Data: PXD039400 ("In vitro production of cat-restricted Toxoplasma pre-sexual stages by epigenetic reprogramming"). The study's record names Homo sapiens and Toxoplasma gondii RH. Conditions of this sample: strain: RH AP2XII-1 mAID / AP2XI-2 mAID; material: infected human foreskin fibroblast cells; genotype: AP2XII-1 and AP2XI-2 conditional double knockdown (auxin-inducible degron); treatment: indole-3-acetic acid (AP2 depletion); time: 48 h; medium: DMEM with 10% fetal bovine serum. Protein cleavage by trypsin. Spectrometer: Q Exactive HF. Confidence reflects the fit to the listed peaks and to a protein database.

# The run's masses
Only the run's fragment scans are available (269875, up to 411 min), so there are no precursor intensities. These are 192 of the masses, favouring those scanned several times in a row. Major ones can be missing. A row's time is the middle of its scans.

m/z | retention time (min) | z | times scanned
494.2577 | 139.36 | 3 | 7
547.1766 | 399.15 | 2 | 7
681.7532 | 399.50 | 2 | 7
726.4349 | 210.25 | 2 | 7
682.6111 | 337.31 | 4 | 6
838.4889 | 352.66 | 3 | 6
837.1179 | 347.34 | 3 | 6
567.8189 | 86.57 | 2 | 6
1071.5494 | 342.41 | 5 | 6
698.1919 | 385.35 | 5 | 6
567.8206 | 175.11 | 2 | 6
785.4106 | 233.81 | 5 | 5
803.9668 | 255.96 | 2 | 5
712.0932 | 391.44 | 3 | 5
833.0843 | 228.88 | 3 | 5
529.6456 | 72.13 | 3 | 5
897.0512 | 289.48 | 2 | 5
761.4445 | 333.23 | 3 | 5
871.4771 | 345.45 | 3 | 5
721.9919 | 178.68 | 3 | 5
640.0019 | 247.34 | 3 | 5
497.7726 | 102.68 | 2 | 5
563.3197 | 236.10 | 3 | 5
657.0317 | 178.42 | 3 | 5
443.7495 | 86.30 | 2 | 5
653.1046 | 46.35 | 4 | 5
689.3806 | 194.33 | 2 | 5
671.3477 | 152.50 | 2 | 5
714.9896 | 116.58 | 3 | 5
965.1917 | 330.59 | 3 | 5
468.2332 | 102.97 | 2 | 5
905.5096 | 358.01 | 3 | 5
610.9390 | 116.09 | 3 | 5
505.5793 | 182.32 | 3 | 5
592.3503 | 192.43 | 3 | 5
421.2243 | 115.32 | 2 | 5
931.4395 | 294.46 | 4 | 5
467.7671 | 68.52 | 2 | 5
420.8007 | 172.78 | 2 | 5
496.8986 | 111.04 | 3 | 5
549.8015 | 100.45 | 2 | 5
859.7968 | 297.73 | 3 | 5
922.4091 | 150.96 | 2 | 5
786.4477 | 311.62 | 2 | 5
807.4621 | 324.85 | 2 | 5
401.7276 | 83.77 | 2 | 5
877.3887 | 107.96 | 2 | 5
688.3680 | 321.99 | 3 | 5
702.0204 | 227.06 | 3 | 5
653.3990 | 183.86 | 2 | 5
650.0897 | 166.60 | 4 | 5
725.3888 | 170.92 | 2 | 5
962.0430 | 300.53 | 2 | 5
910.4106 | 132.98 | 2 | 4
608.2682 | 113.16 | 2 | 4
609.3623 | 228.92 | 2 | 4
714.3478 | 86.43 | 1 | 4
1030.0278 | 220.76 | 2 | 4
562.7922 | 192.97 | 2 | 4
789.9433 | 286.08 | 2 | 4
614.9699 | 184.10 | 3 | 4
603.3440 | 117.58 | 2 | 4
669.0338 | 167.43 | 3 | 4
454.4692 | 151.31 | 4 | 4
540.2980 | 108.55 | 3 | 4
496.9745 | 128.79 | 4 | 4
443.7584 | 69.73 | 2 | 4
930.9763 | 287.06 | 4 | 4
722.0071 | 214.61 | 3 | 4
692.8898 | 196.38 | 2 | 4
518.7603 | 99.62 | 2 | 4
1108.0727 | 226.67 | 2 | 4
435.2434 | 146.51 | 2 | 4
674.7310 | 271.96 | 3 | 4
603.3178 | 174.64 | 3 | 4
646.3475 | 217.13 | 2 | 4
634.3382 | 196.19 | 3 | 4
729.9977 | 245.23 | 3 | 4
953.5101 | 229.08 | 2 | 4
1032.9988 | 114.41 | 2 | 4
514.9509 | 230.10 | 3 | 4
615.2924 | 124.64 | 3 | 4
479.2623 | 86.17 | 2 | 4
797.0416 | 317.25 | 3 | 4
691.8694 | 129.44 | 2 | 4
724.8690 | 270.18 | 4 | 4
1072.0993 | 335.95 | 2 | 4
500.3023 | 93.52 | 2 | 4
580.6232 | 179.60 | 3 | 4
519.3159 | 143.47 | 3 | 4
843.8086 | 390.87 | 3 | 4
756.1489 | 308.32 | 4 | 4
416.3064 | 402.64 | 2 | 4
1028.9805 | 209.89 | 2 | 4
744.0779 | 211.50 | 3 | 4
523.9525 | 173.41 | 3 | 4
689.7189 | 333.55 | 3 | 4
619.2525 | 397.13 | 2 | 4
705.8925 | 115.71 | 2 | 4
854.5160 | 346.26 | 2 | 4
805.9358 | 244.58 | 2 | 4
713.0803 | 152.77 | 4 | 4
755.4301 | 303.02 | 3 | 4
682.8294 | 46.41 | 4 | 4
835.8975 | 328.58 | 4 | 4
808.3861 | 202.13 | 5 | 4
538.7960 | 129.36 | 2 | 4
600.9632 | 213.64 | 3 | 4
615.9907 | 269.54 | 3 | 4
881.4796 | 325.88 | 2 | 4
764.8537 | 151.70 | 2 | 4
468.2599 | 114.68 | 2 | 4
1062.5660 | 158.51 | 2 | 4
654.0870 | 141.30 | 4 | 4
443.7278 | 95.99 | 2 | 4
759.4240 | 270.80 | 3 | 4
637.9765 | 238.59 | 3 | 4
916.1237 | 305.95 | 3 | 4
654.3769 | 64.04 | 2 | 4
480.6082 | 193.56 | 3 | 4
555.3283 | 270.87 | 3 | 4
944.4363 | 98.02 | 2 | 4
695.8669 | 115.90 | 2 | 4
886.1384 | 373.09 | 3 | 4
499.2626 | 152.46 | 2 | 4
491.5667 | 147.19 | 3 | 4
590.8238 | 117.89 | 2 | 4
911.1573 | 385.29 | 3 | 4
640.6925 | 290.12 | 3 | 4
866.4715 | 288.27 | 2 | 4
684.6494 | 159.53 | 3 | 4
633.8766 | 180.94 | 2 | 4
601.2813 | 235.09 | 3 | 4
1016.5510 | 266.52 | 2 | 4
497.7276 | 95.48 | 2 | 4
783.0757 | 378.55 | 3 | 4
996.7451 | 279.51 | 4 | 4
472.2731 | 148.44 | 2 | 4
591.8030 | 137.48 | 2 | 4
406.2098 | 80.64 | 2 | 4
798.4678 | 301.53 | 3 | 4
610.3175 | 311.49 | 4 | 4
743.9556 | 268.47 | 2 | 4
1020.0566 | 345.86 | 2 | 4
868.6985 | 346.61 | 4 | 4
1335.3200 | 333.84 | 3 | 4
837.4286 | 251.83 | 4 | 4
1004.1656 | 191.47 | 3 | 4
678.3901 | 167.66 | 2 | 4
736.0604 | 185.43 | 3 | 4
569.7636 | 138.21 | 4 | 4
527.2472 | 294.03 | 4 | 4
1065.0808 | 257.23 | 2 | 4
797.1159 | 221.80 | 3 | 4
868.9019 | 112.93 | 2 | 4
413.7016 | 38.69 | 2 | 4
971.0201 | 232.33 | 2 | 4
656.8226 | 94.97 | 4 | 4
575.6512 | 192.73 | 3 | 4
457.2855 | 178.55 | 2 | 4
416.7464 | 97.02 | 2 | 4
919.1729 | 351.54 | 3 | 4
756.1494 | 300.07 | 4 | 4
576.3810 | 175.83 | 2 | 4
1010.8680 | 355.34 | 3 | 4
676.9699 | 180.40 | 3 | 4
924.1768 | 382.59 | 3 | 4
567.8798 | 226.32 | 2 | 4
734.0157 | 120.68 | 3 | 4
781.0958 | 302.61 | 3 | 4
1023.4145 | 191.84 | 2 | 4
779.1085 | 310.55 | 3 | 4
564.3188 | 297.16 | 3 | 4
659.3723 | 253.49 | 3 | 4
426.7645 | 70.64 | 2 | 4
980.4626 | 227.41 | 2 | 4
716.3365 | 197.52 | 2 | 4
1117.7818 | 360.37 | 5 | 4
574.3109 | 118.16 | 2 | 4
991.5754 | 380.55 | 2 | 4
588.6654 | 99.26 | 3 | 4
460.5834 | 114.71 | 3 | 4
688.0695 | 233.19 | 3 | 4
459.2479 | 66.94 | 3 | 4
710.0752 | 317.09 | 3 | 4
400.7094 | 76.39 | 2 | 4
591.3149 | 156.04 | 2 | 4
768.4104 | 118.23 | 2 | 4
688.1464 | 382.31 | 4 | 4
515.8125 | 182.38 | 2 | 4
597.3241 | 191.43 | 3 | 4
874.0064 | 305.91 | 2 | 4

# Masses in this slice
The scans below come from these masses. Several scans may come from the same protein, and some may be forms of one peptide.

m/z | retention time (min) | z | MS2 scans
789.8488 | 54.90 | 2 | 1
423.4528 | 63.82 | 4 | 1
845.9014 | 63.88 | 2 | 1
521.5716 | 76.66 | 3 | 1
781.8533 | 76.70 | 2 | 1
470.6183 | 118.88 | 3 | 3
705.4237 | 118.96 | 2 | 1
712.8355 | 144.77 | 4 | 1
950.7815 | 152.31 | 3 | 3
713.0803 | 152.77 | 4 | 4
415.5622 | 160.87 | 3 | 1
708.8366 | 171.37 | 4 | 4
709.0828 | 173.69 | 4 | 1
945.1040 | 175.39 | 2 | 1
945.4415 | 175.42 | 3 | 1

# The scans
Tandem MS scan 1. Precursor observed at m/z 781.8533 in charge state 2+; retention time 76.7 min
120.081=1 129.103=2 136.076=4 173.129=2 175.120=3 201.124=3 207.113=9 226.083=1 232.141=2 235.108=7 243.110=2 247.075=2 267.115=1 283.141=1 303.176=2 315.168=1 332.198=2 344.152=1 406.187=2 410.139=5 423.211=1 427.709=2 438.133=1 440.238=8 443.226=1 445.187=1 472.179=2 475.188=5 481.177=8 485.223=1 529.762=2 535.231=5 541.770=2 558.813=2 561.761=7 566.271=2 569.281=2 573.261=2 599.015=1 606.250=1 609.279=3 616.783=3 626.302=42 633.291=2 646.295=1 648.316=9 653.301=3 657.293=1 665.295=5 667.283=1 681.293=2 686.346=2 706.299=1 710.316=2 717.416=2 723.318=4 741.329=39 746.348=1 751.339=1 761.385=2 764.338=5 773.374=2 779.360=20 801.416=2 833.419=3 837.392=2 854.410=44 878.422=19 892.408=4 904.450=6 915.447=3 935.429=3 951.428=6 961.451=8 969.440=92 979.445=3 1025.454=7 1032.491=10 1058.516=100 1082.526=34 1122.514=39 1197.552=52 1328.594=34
ID: AYMDIDIDGEHAGR
How sure: confident
Protein: Peptidyl-prolyl cis-trans isomerase (BN1205_051860, B9PYI6, Toxoplasma gondii)
Assigned peaks: [(136.076, "immonium Y"), (175.120, "y1"), (207.113, "a2"), (232.141, "y2"), (235.108, "b2"), (247.075, "int. MD"), (303.176, "y3"), (410.139, "int. YMD"), (423.211, "y4-17"), (427.709, "y8^2+"), (440.238, "y4"), (475.188, "int. MDID"), (481.177, "b4"), (485.223, "y9^2+"), (541.770, "y10^2+"), (569.281, "y5"), (609.279, "y6-17"), (626.302, "y6"), (723.318, "y7-18"), (741.329, "y7"), (837.392, "y8-17"), (854.410, "y8"), (951.428, "y9-18"), (969.440, "y9"), (1082.526, "y10"), (1197.552, "y11"), (1328.594, "y12")]

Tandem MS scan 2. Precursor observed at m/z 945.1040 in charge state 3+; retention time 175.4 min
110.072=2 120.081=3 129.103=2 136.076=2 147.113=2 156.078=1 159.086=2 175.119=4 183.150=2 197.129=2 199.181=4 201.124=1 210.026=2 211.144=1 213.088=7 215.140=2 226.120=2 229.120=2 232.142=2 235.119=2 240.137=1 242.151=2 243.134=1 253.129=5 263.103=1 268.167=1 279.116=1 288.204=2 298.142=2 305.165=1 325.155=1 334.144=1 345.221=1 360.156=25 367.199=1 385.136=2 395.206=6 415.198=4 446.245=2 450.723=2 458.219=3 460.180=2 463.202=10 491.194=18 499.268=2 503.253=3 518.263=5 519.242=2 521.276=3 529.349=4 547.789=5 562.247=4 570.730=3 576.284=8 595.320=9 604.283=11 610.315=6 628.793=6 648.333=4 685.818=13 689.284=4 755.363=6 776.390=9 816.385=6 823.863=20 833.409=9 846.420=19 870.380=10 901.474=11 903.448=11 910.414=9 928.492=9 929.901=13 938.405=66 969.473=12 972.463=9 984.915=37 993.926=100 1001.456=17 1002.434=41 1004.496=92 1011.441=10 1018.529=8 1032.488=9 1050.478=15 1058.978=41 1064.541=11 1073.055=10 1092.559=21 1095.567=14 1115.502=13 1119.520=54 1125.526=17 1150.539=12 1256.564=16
ID: IIPDFMIQGGDFENHN[+0.9840]GTGGHSIYGR
How sure: confident
Protein: Peptidyl-prolyl cis-trans isomerase (BN1205_051860, B9PYI6, Toxoplasma gondii)
Assigned peaks: [(110.072, "immonium H"), (120.081, "immonium F"), (136.076, "immonium Y"), (175.119, "y1"), (183.150, "int. IP-28"), (199.181, "a2"), (201.124, "int. SI"), (211.144, "int. IP"), (213.088, "int. PD"), (232.142, "y2"), (242.151, "int. IQ"), (263.103, "int. DF"), (279.116, "int. FM"), (360.156, "int. PDF"), (395.206, "y3"), (415.198, "y8-17^2+"), (491.194, "int. PDFM"), (595.320, "y5"), (604.283, "int. PDFMI"), (628.793, "y12^2+"), (685.818, "y13^2+"), (823.863, "y15^2+"), (846.420, "y8"), (929.901, "y18-17^2+"), (938.405, "y18^2+"), (993.926, "y19-17^2+"), (1002.434, "y19^2+"), (1004.496, "y10"), (1050.478, "y20-17^2+"), (1058.978, "y20^2+"), (1115.502, "y21-18^2+"), (1119.520, "y11"), (1256.564, "y12")]

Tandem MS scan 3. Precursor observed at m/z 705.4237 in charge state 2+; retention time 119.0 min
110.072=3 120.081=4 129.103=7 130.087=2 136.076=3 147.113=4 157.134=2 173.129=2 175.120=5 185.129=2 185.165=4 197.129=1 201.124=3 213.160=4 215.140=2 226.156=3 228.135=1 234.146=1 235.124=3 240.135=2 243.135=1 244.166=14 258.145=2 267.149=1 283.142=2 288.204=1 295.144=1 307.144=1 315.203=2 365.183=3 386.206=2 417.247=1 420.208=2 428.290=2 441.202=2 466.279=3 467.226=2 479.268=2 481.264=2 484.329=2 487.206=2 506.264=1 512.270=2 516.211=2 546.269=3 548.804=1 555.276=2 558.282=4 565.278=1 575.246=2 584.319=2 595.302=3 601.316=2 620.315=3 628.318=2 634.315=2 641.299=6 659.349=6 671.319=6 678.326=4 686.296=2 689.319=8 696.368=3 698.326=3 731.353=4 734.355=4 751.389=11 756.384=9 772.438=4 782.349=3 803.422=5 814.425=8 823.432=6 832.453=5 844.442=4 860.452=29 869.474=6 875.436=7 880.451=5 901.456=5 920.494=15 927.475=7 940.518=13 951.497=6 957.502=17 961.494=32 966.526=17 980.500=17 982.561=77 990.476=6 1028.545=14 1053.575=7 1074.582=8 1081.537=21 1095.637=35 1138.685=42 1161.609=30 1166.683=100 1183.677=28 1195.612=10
ID: IILELREDIAPK
How sure: fairly confident
Protein: Peptidyl-prolyl cis-trans isomerase (BN1205_051860, B9PYI6, Toxoplasma gondii)
Assigned peaks: [(129.103, "y1-18"), (130.087, "y1-17"), (147.113, "y1"), (226.156, "y2-18"), (244.166, "y2"), (315.203, "y3"), (428.290, "y4"), (982.561, "b8"), (1095.637, "b9"), (1138.685, "a10"), (1166.683, "b10"), (1183.677, "y10")]

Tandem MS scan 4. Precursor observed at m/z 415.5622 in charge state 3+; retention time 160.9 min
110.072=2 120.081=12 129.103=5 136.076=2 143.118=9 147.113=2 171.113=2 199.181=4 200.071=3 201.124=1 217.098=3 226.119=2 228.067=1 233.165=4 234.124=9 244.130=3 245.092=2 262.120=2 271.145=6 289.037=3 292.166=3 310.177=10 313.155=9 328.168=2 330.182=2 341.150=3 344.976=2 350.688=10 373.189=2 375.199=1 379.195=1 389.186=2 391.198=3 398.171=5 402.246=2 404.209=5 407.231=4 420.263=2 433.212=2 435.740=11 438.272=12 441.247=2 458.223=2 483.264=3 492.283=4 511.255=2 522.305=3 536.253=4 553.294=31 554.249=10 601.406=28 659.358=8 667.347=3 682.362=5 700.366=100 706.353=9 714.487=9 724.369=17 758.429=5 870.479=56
ID: NFIGLFDKYK
How sure: confident
Protein: Peptidyl-prolyl cis-trans isomerase (BN1205_051860, B9PYI6, Toxoplasma gondii)
Assigned peaks: [(120.081, "immonium F"), (129.103, "y1-18"), (136.076, "immonium Y"), (143.118, "int. IG-28"), (147.113, "y1"), (171.113, "int. IG"), (234.124, "a2"), (244.130, "int. DK"), (245.092, "b2-17"), (262.120, "b2"), (292.166, "y2-18"), (310.177, "y2"), (350.688, "y5^2+"), (375.199, "b3"), (391.198, "int. FDK"), (407.231, "y6^2+"), (420.263, "y3-18"), (433.212, "int. GLFD"), (435.740, "y7^2+"), (438.272, "y3"), (492.283, "y8^2+"), (553.294, "y4"), (682.362, "y5-18"), (700.366, "y5"), (870.479, "y7")]

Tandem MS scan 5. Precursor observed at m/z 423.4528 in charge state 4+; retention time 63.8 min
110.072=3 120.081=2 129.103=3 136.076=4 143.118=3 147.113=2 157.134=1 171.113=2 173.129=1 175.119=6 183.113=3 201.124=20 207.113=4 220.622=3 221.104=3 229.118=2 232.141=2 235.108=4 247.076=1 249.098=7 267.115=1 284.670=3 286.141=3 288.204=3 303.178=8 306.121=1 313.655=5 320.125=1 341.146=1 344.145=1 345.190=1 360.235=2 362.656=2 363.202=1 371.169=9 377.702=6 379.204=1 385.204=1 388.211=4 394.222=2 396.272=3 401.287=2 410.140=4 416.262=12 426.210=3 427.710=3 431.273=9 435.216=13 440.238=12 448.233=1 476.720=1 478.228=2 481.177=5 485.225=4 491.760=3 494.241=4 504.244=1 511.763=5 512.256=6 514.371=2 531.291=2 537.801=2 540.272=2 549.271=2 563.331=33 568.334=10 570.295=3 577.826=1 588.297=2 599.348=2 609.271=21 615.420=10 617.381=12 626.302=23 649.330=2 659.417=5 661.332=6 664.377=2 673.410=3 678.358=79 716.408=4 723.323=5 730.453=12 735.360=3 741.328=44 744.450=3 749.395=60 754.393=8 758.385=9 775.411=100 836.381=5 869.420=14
Against scan 1, this peptide measures about 128.09 Da heavier. Recurring here: scan 1's y1, y2, y3, y4, y6, y7, y8^2+ and y9^2+. Shifted by that mass: scan 1's b2 to 363.202 (b3 here), b4 to 609.271 (b5 here).
ID: KAYMDIDIDGEHAGR
How sure: confident
Protein: Peptidyl-prolyl cis-trans isomerase (BN1205_051860, B9PYI6, Toxoplasma gondii)
Assigned peaks: [(110.072, "immonium H"), (136.076, "immonium Y"), (175.119, "y1"), (183.113, "b2-17"), (220.622, "y4^2+"), (232.141, "y2"), (286.141, "int. IDG"), (303.178, "y3"), (313.655, "y6^2+"), (344.145, "int. DID"), (345.190, "b3-18"), (362.656, "y7-17^2+"), (363.202, "b3"), (371.169, "y7^2+"), (410.140, "int. YMD"), (427.710, "y8^2+"), (440.238, "y4"), (481.177, "int. AYMD"), (485.225, "y9^2+"), (494.241, "b4"), (609.271, "b5"), (626.302, "y6"), (723.323, "y7-18"), (741.328, "y7")]

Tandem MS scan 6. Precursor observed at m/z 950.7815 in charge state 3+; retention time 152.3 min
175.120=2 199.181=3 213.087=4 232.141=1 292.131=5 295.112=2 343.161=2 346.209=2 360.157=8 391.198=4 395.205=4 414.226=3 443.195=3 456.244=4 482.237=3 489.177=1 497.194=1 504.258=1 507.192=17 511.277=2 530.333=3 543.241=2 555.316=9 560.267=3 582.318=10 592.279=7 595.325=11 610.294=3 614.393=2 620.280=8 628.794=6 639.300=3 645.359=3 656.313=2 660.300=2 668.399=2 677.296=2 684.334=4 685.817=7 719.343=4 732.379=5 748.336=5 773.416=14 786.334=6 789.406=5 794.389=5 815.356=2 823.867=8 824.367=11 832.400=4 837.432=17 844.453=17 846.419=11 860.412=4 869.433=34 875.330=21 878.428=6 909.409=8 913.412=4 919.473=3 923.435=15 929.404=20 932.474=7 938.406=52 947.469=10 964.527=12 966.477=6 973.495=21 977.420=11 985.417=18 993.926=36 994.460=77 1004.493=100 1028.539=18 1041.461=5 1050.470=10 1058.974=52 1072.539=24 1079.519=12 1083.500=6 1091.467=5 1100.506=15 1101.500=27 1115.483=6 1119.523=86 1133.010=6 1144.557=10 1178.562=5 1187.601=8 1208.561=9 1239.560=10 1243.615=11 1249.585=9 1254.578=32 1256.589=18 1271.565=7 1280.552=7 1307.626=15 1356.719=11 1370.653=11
ID: IIPDFM[+15.9949]IQGGDFENHN[+0.9840]GTGGHSIYGR picked at isotope +1
How sure: fairly confident
Protein: Peptidyl-prolyl cis-trans isomerase (BN1205_051860, B9PYI6, Toxoplasma gondii)
Assigned peaks: [(175.120, "y1"), (199.181, "a2"), (213.087, "int. PD"), (232.141, "y2"), (295.112, "int. FM[+15.9949]"), (360.157, "int. PDF"), (395.205, "y3"), (507.192, "int. PDFM[+15.9949]"), (560.267, "y11^2+"), (595.325, "y5"), (620.280, "y12-17^2+"), (628.794, "y12^2+"), (677.296, "y13-17^2+"), (685.817, "y13^2+"), (732.379, "y6"), (748.336, "int. PDFM[+15.9949]IQ"), (789.406, "y7"), (815.356, "y15-17^2+"), (823.867, "y15^2+"), (824.367, "y15^2+ M+1"), (846.419, "y8"), (929.404, "y18-18^2+"), (938.406, "y18^2+"), (947.469, "y9"), (993.926, "b18-17^2+"), (1004.493, "y10"), (1050.470, "b20-18^2+"), (1058.974, "y20^2+"), (1101.500, "y11-18"), (1119.523, "y11"), (1239.560, "y12-17"), (1256.589, "y12")]

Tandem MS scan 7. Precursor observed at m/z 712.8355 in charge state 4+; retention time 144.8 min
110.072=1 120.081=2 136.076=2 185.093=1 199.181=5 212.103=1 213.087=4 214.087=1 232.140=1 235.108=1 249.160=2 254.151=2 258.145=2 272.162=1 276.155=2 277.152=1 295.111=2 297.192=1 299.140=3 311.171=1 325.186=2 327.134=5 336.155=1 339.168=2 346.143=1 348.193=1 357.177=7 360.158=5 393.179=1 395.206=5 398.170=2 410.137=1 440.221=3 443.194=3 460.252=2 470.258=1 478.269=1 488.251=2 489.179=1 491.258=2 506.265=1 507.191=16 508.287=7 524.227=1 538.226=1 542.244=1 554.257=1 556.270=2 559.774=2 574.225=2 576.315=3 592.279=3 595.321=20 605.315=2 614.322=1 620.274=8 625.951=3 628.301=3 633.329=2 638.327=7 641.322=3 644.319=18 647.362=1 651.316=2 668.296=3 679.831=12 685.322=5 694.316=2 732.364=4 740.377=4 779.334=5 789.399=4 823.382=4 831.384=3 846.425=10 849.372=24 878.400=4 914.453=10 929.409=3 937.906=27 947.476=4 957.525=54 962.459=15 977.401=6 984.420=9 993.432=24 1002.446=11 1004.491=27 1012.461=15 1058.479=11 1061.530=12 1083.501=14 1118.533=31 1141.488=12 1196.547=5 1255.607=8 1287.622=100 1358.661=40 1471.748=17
Compared with scan 2, the neutral mass is about 15.02 Da heavier. Shared peaks include that scan's y2, y3, y5, y8 and y10.
ID: IIPDFM[+15.9949]IQGGDFENHNGTGGHSIYGR
How sure: confident
Protein: Peptidyl-prolyl cis-trans isomerase (BN1205_051860, B9PYI6, Toxoplasma gondii)
Assigned peaks: [(110.072, "immonium H"), (120.081, "immonium F"), (136.076, "immonium Y"), (199.181, "a2"), (232.140, "y2"), (360.158, "int. PDF"), (395.206, "y3"), (410.137, "int. DFM[+15.9949]"), (491.258, "y4-17"), (507.191, "int. PDFM[+15.9949]"), (508.287, "y4"), (559.774, "y11^2+"), (595.321, "y5"), (620.274, "int. PDFM[+15.9949]I"), (628.301, "y12^2+"), (668.296, "y19^3+"), (685.322, "y13^2+"), (789.399, "y7"), (823.382, "y15^2+"), (846.425, "y8"), (929.409, "y18-17^2+"), (937.906, "y18^2+"), (947.476, "y9"), (993.432, "b18-17^2+"), (1004.491, "y10"), (1058.479, "y20^2+"), (1118.533, "y11"), (1196.547, "y22-18^2+"), (1255.607, "y12")]

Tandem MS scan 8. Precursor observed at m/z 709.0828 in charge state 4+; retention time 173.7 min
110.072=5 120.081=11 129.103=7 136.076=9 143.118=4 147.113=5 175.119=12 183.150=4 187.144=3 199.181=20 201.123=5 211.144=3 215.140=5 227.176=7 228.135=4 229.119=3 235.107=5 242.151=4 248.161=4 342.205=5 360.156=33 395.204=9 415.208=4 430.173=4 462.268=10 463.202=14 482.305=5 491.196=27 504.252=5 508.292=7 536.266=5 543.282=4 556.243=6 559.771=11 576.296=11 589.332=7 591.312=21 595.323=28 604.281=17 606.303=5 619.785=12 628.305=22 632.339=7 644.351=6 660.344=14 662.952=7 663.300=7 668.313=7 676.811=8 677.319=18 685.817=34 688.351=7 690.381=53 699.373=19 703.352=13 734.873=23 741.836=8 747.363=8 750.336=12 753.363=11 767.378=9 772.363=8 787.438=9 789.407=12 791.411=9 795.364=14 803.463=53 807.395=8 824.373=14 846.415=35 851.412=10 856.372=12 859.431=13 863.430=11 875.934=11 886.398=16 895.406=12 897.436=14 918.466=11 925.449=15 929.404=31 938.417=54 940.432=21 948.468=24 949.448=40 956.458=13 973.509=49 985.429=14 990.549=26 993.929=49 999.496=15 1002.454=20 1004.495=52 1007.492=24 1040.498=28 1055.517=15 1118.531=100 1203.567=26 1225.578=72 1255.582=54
The same neutral mass as scan 2, at another charge, but 2 min earlier. A modification may sit on another residue here, which would move the fragments between the two sites. The peaks in common include scan 2's y1, y3, y5, y8, y10, y13^2+ and y18^2+.
ID: IIPDFMIQGGDFEN[+0.9840]HNGTGGHSIYGR
How sure: confident
Protein: Peptidyl-prolyl cis-trans isomerase (BN1205_051860, B9PYI6, Toxoplasma gondii)
Assigned peaks: [(110.072, "immonium H"), (120.081, "immonium F"), (136.076, "immonium Y"), (175.119, "y1"), (199.181, "a2"), (227.176, "b2"), (360.156, "int. PDF"), (395.204, "y3"), (415.208, "y8-17^2+"), (491.196, "int. PDFM"), (508.292, "y4"), (559.771, "y11^2+"), (595.323, "y5"), (604.281, "int. PDFMI"), (619.785, "y12-17^2+"), (628.305, "y12^2+"), (676.811, "y13-18^2+"), (685.817, "y13^2+"), (741.836, "y14-17^2+"), (750.336, "y14^2+"), (772.363, "y7-17"), (789.407, "y7"), (846.415, "y8"), (929.404, "y18-18^2+"), (938.417, "y18^2+"), (985.429, "b18-18^2+"), (993.929, "y19-17^2+"), (1004.495, "y10"), (1055.517, "b10-17"), (1118.531, "y11"), (1255.582, "y12")]

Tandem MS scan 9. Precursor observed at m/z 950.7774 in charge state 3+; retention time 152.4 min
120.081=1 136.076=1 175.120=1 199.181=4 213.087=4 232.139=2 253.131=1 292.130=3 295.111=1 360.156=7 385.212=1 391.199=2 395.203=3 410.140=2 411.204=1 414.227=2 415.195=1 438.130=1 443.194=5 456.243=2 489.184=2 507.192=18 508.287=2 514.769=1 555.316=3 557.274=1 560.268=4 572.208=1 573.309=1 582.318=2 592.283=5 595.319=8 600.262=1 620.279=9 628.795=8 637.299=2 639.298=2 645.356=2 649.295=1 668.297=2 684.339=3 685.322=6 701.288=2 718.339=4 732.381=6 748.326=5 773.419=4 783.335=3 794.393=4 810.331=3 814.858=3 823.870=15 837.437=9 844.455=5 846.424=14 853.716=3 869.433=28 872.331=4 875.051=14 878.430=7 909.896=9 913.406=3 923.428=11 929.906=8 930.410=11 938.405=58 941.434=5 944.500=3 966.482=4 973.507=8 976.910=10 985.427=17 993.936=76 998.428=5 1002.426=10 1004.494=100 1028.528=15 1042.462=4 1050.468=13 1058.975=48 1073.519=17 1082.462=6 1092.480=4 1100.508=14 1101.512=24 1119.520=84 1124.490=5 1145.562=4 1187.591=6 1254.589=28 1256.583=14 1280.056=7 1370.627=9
ID: IIPDFM[+15.9949]IQGGDFENHN[+0.9840]GTGGHSIYGR picked at isotope +1
How sure: fairly confident
Protein: Peptidyl-prolyl cis-trans isomerase (BN1205_051860, B9PYI6, Toxoplasma gondii)
Assigned peaks: [(120.081, "immonium F"), (136.076, "immonium Y"), (175.120, "y1"), (199.181, "a2"), (213.087, "int. PD"), (232.139, "y2"), (295.111, "int. FM[+15.9949]"), (360.156, "int. PDF"), (395.203, "y3"), (410.140, "int. DFM[+15.9949]"), (507.192, "int. PDFM[+15.9949]"), (508.287, "y4"), (560.268, "y11^2+"), (595.319, "y5"), (620.279, "y12-17^2+"), (628.795, "y12^2+"), (732.381, "y6"), (814.858, "y15-18^2+"), (823.870, "y15^2+"), (846.424, "y8"), (875.051, "y24^3+"), (909.896, "y17^2+"), (929.906, "y18-17^2+"), (930.410, "y18-17^2+ M+1"), (938.405, "y18^2+"), (993.936, "b18-17^2+"), (1004.494, "y10"), (1050.468, "b20-18^2+"), (1058.975, "y20^2+"), (1101.512, "y11-18"), (1119.520, "y11"), (1256.583, "y12"), (1370.627, "y13")]

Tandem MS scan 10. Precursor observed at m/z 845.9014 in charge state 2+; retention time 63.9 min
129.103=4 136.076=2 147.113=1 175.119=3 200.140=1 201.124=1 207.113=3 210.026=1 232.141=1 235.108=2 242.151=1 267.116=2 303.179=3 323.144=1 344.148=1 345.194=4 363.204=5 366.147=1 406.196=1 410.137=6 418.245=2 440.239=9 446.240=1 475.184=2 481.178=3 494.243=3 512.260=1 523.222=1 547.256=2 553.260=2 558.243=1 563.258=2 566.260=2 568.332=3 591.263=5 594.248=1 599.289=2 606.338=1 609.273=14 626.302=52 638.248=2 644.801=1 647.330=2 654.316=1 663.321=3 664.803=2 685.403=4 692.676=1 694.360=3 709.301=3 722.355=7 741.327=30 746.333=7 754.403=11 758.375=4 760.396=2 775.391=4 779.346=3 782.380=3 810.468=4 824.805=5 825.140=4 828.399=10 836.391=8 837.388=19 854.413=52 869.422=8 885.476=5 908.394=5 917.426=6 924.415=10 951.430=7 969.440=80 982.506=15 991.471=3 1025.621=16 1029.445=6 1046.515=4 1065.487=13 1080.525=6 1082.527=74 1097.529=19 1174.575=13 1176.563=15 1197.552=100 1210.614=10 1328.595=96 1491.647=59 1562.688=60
Same neutral mass as scan 5, in a different charge state and at about the same time. Shared peaks include scan 5's b4, b5, y1, y2, y3, y4, y6 and y7.
ID: KAYMDIDIDGEHAGR
How sure: confident
Protein: Peptidyl-prolyl cis-trans isomerase (BN1205_051860, B9PYI6, Toxoplasma gondii)
Assigned peaks: [(136.076, "immonium Y"), (175.119, "y1"), (200.140, "b2"), (207.113, "int. AY-28"), (232.141, "y2"), (235.108, "int. AY"), (303.179, "y3"), (344.148, "int. DID"), (345.194, "b3-18"), (363.204, "b3"), (366.147, "int. AYM"), (410.137, "int. YMD"), (440.239, "y4"), (475.184, "int. MDID"), (481.178, "int. AYMD"), (494.243, "b4"), (523.222, "int. YMDI"), (591.263, "b5-18"), (609.273, "b5"), (626.302, "y6"), (664.803, "y12^2+"), (694.360, "a6"), (722.355, "b6"), (741.327, "y7"), (746.333, "y13^2+"), (837.388, "b7"), (854.413, "y8"), (951.430, "y9-18"), (969.440, "y9"), (1065.487, "b9"), (1082.527, "y10"), (1197.552, "y11"), (1328.595, "y12"), (1491.647, "y13"), (1562.688, "y14")]

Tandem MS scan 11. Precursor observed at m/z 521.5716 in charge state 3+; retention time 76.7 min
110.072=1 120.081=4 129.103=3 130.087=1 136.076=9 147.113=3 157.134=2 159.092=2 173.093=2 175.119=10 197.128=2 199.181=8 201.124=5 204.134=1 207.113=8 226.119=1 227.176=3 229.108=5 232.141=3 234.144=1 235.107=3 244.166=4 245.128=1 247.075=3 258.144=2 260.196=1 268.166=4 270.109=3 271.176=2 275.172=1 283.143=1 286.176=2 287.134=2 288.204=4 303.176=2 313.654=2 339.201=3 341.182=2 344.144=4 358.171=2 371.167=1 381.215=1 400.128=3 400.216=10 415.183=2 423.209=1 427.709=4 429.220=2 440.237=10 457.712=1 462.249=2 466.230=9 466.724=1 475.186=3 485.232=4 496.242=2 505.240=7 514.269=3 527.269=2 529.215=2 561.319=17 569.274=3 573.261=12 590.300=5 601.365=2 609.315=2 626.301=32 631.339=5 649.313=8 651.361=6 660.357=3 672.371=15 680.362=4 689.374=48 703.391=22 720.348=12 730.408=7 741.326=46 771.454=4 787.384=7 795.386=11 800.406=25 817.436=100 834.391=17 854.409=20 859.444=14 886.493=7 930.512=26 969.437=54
Same neutral mass as scan 1, at another charge and at about the same time. Shared peaks include scan 1's y3, y4, y5, y6, y7, y8, y8^2+ and y9.
ID: AYMDIDIDGEHAGR
How sure: confident
Protein: Peptidyl-prolyl cis-trans isomerase (BN1205_051860, B9PYI6, Toxoplasma gondii)
Assigned peaks: [(110.072, "immonium H"), (136.076, "immonium Y"), (175.119, "y1"), (207.113, "a2"), (232.141, "y2"), (235.107, "b2"), (303.176, "y3"), (313.654, "y6^2+"), (344.144, "int. DID"), (371.167, "y7^2+"), (415.183, "int. IDGE"), (423.209, "y4-17"), (427.709, "y8^2+"), (440.237, "y4"), (475.186, "int. MDID"), (569.274, "y5"), (626.301, "y6"), (741.326, "y7"), (854.409, "y8"), (969.437, "y9")]

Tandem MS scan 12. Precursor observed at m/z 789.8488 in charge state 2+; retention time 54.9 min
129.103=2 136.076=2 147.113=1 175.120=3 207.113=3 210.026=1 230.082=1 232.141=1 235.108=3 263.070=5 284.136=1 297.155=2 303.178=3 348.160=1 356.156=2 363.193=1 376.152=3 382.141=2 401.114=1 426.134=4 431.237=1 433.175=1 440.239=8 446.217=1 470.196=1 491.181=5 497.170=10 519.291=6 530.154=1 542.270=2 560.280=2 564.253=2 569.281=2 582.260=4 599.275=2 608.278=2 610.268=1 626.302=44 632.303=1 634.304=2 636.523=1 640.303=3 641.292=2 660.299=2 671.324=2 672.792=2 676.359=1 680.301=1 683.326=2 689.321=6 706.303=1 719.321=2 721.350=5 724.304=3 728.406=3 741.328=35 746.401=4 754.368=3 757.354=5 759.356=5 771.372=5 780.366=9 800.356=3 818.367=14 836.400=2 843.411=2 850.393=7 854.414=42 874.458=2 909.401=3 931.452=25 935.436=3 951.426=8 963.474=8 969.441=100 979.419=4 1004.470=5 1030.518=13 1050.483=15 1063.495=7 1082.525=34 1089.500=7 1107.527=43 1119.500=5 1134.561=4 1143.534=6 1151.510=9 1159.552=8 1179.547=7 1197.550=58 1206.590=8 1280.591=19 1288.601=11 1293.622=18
Relative to scan 11, the neutral mass is about 15.99 Da heavier. Shared peaks include that scan's y2, y3, y4, y5, y6, y7, y8 and y9.
ID: AYM[+15.9949]DIDIDGEHAGR
How sure: confident
Protein: Peptidyl-prolyl cis-trans isomerase (BN1205_051860, B9PYI6, Toxoplasma gondii)
Assigned peaks: [(136.076, "immonium Y"), (175.120, "y1"), (207.113, "a2"), (232.141, "y2"), (235.108, "b2"), (263.070, "int. M[+15.9949]D"), (303.178, "y3"), (376.152, "int. M[+15.9949]DI"), (382.141, "b3"), (426.134, "int. YM[+15.9949]D"), (433.175, "b4-64"), (440.239, "y4"), (491.181, "int. M[+15.9949]DID"), (497.170, "b4"), (569.281, "y5"), (599.275, "y11^2+"), (626.302, "y6"), (672.792, "y12^2+"), (724.304, "y7-17"), (741.328, "y7"), (836.400, "y8-18"), (854.414, "y8"), (951.426, "y9-18"), (969.441, "y9"), (1082.525, "y10"), (1179.547, "y11-18"), (1197.550, "y11"), (1280.591, "y12-64")]

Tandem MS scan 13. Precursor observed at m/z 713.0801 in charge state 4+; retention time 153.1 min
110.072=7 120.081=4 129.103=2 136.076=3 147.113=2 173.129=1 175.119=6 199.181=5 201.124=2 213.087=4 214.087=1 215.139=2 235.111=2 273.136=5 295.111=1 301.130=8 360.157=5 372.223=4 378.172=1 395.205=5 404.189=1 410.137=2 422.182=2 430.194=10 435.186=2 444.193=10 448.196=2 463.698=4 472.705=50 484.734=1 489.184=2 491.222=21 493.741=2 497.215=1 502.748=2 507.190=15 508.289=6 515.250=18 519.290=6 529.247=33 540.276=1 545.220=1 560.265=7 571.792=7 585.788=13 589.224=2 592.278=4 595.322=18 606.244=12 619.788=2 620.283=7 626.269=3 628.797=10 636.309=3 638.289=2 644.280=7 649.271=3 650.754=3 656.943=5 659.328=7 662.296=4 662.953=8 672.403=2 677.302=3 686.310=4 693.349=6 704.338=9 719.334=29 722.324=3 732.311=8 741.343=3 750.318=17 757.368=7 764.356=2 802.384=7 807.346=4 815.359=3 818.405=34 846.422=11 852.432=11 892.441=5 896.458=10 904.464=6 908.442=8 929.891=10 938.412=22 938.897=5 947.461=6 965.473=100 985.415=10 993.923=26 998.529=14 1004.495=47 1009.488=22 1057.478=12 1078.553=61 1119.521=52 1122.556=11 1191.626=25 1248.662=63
Relative to scan 7, this peptide measures about 0.98 Da heavier. Shared peaks include that scan's y3, y4, y5, y8 and y10. Moved by the same mass, divided by the ion's charge: scan 7's y11 to 1119.521, y11^2+ to 560.265, y12^2+ to 628.797, y18^2+ to 938.412.
ID: IIPDFM[+15.9949]IQGGDFENHN[+0.9840]GTGGHSIYGR
How sure: fairly confident
Protein: Peptidyl-prolyl cis-trans isomerase (BN1205_051860, B9PYI6, Toxoplasma gondii)
Assigned peaks: [(110.072, "immonium H"), (120.081, "immonium F"), (136.076, "immonium Y"), (175.119, "y1"), (199.181, "a2"), (360.157, "int. PDF"), (395.205, "y3"), (410.137, "int. DFM[+15.9949]"), (493.741, "y10-18^2+"), (502.748, "y10^2+"), (507.190, "int. PDFM[+15.9949]"), (508.289, "y4"), (560.265, "y11^2+"), (595.322, "y5"), (619.788, "y12-18^2+"), (620.283, "y12-17^2+"), (628.797, "y12^2+"), (677.302, "y13-17^2+"), (815.359, "y15-17^2+"), (846.422, "y8"), (929.891, "y18-17^2+"), (938.412, "y18^2+"), (1004.495, "y10"), (1119.521, "y11")]

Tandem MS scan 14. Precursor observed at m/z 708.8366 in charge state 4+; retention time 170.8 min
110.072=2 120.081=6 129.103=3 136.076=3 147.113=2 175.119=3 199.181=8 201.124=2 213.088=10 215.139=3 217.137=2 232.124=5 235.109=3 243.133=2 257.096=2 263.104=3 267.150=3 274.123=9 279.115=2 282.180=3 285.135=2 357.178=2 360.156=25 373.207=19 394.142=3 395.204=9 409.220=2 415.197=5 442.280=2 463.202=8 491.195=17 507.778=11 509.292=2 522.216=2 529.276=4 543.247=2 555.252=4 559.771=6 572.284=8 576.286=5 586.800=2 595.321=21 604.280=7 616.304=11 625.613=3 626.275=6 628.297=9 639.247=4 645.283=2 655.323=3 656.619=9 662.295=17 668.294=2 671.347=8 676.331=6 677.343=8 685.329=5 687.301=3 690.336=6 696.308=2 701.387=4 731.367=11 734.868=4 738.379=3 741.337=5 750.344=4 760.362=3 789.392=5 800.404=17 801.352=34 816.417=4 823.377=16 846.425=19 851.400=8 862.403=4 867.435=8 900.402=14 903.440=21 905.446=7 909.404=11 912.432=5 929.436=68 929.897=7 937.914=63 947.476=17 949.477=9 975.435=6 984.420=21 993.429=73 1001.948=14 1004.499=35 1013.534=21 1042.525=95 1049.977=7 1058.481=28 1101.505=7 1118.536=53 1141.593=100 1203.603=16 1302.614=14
Against scan 2, the neutral mass is about 0.97 Da lighter. Shared peaks include scan 2's y1, y3, y5, y8 and y10. Moved by the same mass, divided by the ion's charge: that scan's y11 to 1118.536, y12^2+ to 628.297, y13^2+ to 685.329, y15^2+ to 823.377, y18^2+ to 937.914.
ID: IIPDFMIQGGDFENHNGTGGHSIYGR
How sure: confident
Protein: Peptidyl-prolyl cis-trans isomerase (BN1205_051860, B9PYI6, Toxoplasma gondii)
Assigned peaks: [(110.072, "immonium H"), (120.081, "immonium F"), (136.076, "immonium Y"), (175.119, "y1"), (199.181, "a2"), (360.156, "int. PDF"), (394.142, "int. DFM"), (395.204, "y3"), (415.197, "y8-17^2+"), (491.195, "int. PDFM"), (559.771, "y11^2+"), (595.321, "y5"), (604.280, "int. PDFMI"), (625.613, "y18^3+"), (628.297, "y12^2+"), (668.294, "y19^3+"), (685.329, "y13^2+"), (741.337, "y14-17^2+"), (789.392, "y7"), (823.377, "y15^2+"), (846.425, "y8"), (900.402, "y17-18^2+"), (909.404, "y17^2+"), (937.914, "y18^2+"), (947.476, "y9"), (993.429, "y19-17^2+"), (1001.948, "y19^2+"), (1004.499, "y10"), (1049.977, "y20-17^2+"), (1058.481, "y20^2+"), (1101.505, "y11-17"), (1118.536, "y11")]

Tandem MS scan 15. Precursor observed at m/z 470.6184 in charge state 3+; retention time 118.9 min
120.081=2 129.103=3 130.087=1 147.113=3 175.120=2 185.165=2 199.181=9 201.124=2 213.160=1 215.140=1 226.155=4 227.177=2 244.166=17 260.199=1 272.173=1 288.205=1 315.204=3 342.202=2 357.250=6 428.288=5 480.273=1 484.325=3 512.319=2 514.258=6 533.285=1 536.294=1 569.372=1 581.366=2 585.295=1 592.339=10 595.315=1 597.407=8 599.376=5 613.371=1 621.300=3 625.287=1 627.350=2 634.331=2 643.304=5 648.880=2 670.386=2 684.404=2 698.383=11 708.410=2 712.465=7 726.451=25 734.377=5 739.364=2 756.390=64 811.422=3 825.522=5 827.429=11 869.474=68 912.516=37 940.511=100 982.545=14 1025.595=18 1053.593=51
Same neutral mass as scan 3, at another charge and at about the same time. The peaks in common include that scan's y1, y2, y3 and y4.
ID: IILELREDIAPK
How sure: fairly confident
Protein: Peptidyl-prolyl cis-trans isomerase (BN1205_051860, B9PYI6, Toxoplasma gondii)
Assigned peaks: [(129.103, "y1-18"), (130.087, "y1-17"), (147.113, "y1"), (199.181, "a2"), (226.155, "y2-18"), (227.177, "b2"), (244.166, "y2"), (315.204, "y3"), (428.288, "y4"), (592.339, "y10^2+"), (648.880, "y11^2+")]

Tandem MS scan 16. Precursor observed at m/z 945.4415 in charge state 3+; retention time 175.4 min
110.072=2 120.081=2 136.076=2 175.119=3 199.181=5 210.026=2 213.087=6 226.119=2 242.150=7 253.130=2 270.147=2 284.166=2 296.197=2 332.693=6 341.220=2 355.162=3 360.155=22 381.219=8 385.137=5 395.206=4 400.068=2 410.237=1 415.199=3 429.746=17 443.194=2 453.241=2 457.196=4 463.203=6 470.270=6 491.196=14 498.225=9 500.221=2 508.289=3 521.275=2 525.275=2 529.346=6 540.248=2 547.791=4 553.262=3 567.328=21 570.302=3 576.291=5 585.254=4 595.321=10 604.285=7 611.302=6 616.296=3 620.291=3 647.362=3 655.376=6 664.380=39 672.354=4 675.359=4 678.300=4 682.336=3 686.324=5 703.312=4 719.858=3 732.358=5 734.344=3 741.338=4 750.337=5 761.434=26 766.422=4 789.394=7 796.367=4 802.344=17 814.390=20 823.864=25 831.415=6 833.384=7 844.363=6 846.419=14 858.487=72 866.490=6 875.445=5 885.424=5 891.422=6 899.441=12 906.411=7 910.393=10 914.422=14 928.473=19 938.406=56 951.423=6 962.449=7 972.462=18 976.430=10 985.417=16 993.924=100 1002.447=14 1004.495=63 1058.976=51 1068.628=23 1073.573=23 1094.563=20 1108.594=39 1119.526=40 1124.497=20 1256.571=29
ID: IIPDFMIQGGDFENHN[+0.9840]GTGGHSIYGR picked at isotope +1
How sure: tentative
Protein: Peptidyl-prolyl cis-trans isomerase (BN1205_051860, B9PYI6, Toxoplasma gondii), if the peptide is right
Assigned peaks: [(110.072, "immonium H"), (120.081, "immonium F"), (136.076, "immonium Y"), (175.119, "y1"), (199.181, "a2"), (213.087, "int. PD"), (242.150, "int. IQ"), (360.155, "int. PDF"), (395.206, "y3"), (415.199, "y8-17^2+"), (491.196, "int. PDFM"), (508.289, "y4"), (595.321, "y5"), (604.285, "int. PDFMI"), (741.338, "y14-18^2+"), (750.337, "y14^2+"), (789.394, "y7"), (823.864, "y15^2+"), (846.419, "y8"), (906.411, "b16-18^2+"), (938.406, "y18^2+"), (993.924, "y19-17^2+"), (1002.447, "y19^2+"), (1004.495, "y10"), (1058.976, "y20^2+"), (1119.526, "y11"), (1124.497, "y21^2+"), (1256.571, "y12")]

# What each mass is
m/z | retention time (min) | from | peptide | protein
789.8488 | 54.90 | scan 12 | AYM[+15.9949]DIDIDGEHAGR | Peptidyl-prolyl cis-trans isomerase (B9PYI6)
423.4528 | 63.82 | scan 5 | KAYMDIDIDGEHAGR | Peptidyl-prolyl cis-trans isomerase (B9PYI6)
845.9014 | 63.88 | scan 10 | KAYMDIDIDGEHAGR | Peptidyl-prolyl cis-trans isomerase (B9PYI6)
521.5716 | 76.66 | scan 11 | AYMDIDIDGEHAGR | Peptidyl-prolyl cis-trans isomerase (B9PYI6)
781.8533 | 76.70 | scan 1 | AYMDIDIDGEHAGR | Peptidyl-prolyl cis-trans isomerase (B9PYI6)
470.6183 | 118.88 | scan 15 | IILELREDIAPK | Peptidyl-prolyl cis-trans isomerase (B9PYI6)
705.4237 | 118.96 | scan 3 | IILELREDIAPK | Peptidyl-prolyl cis-trans isomerase (B9PYI6)
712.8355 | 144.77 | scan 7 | IIPDFM[+15.9949]IQGGDFENHNGTGGHSIYGR | Peptidyl-prolyl cis-trans isomerase (B9PYI6)
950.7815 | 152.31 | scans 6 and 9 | IIPDFM[+15.9949]IQGGDFENHN[+0.9840]GTGGHSIYGR picked at isotope +1 | Peptidyl-prolyl cis-trans isomerase (B9PYI6)
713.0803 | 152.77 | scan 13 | IIPDFM[+15.9949]IQGGDFENHN[+0.9840]GTGGHSIYGR | Peptidyl-prolyl cis-trans isomerase (B9PYI6)
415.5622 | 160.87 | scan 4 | NFIGLFDKYK | Peptidyl-prolyl cis-trans isomerase (B9PYI6)
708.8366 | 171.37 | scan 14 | IIPDFMIQGGDFENHNGTGGHSIYGR | Peptidyl-prolyl cis-trans isomerase (B9PYI6)
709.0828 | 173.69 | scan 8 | IIPDFMIQGGDFEN[+0.9840]HNGTGGHSIYGR | Peptidyl-prolyl cis-trans isomerase (B9PYI6)
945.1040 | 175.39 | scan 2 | IIPDFMIQGGDFENHN[+0.9840]GTGGHSIYGR | Peptidyl-prolyl cis-trans isomerase (B9PYI6)
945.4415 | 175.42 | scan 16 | IIPDFMIQGGDFENHN[+0.9840]GTGGHSIYGR picked at isotope +1 (uncertain) | Peptidyl-prolyl cis-trans isomerase (B9PYI6), if the peptide is right

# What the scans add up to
- Scans 1, 2, 3, 4, 5, 6, 7, 8, 9, 10, 11, 12, 13, 14 and 15: 5 peptides of Peptidyl-prolyl cis-trans isomerase (BN1205_051860, B9PYI6, Toxoplasma gondii). These scans cover residues 24-50, 54-63 and 70-95 of its 179 residues. Scan 16 may belong here too.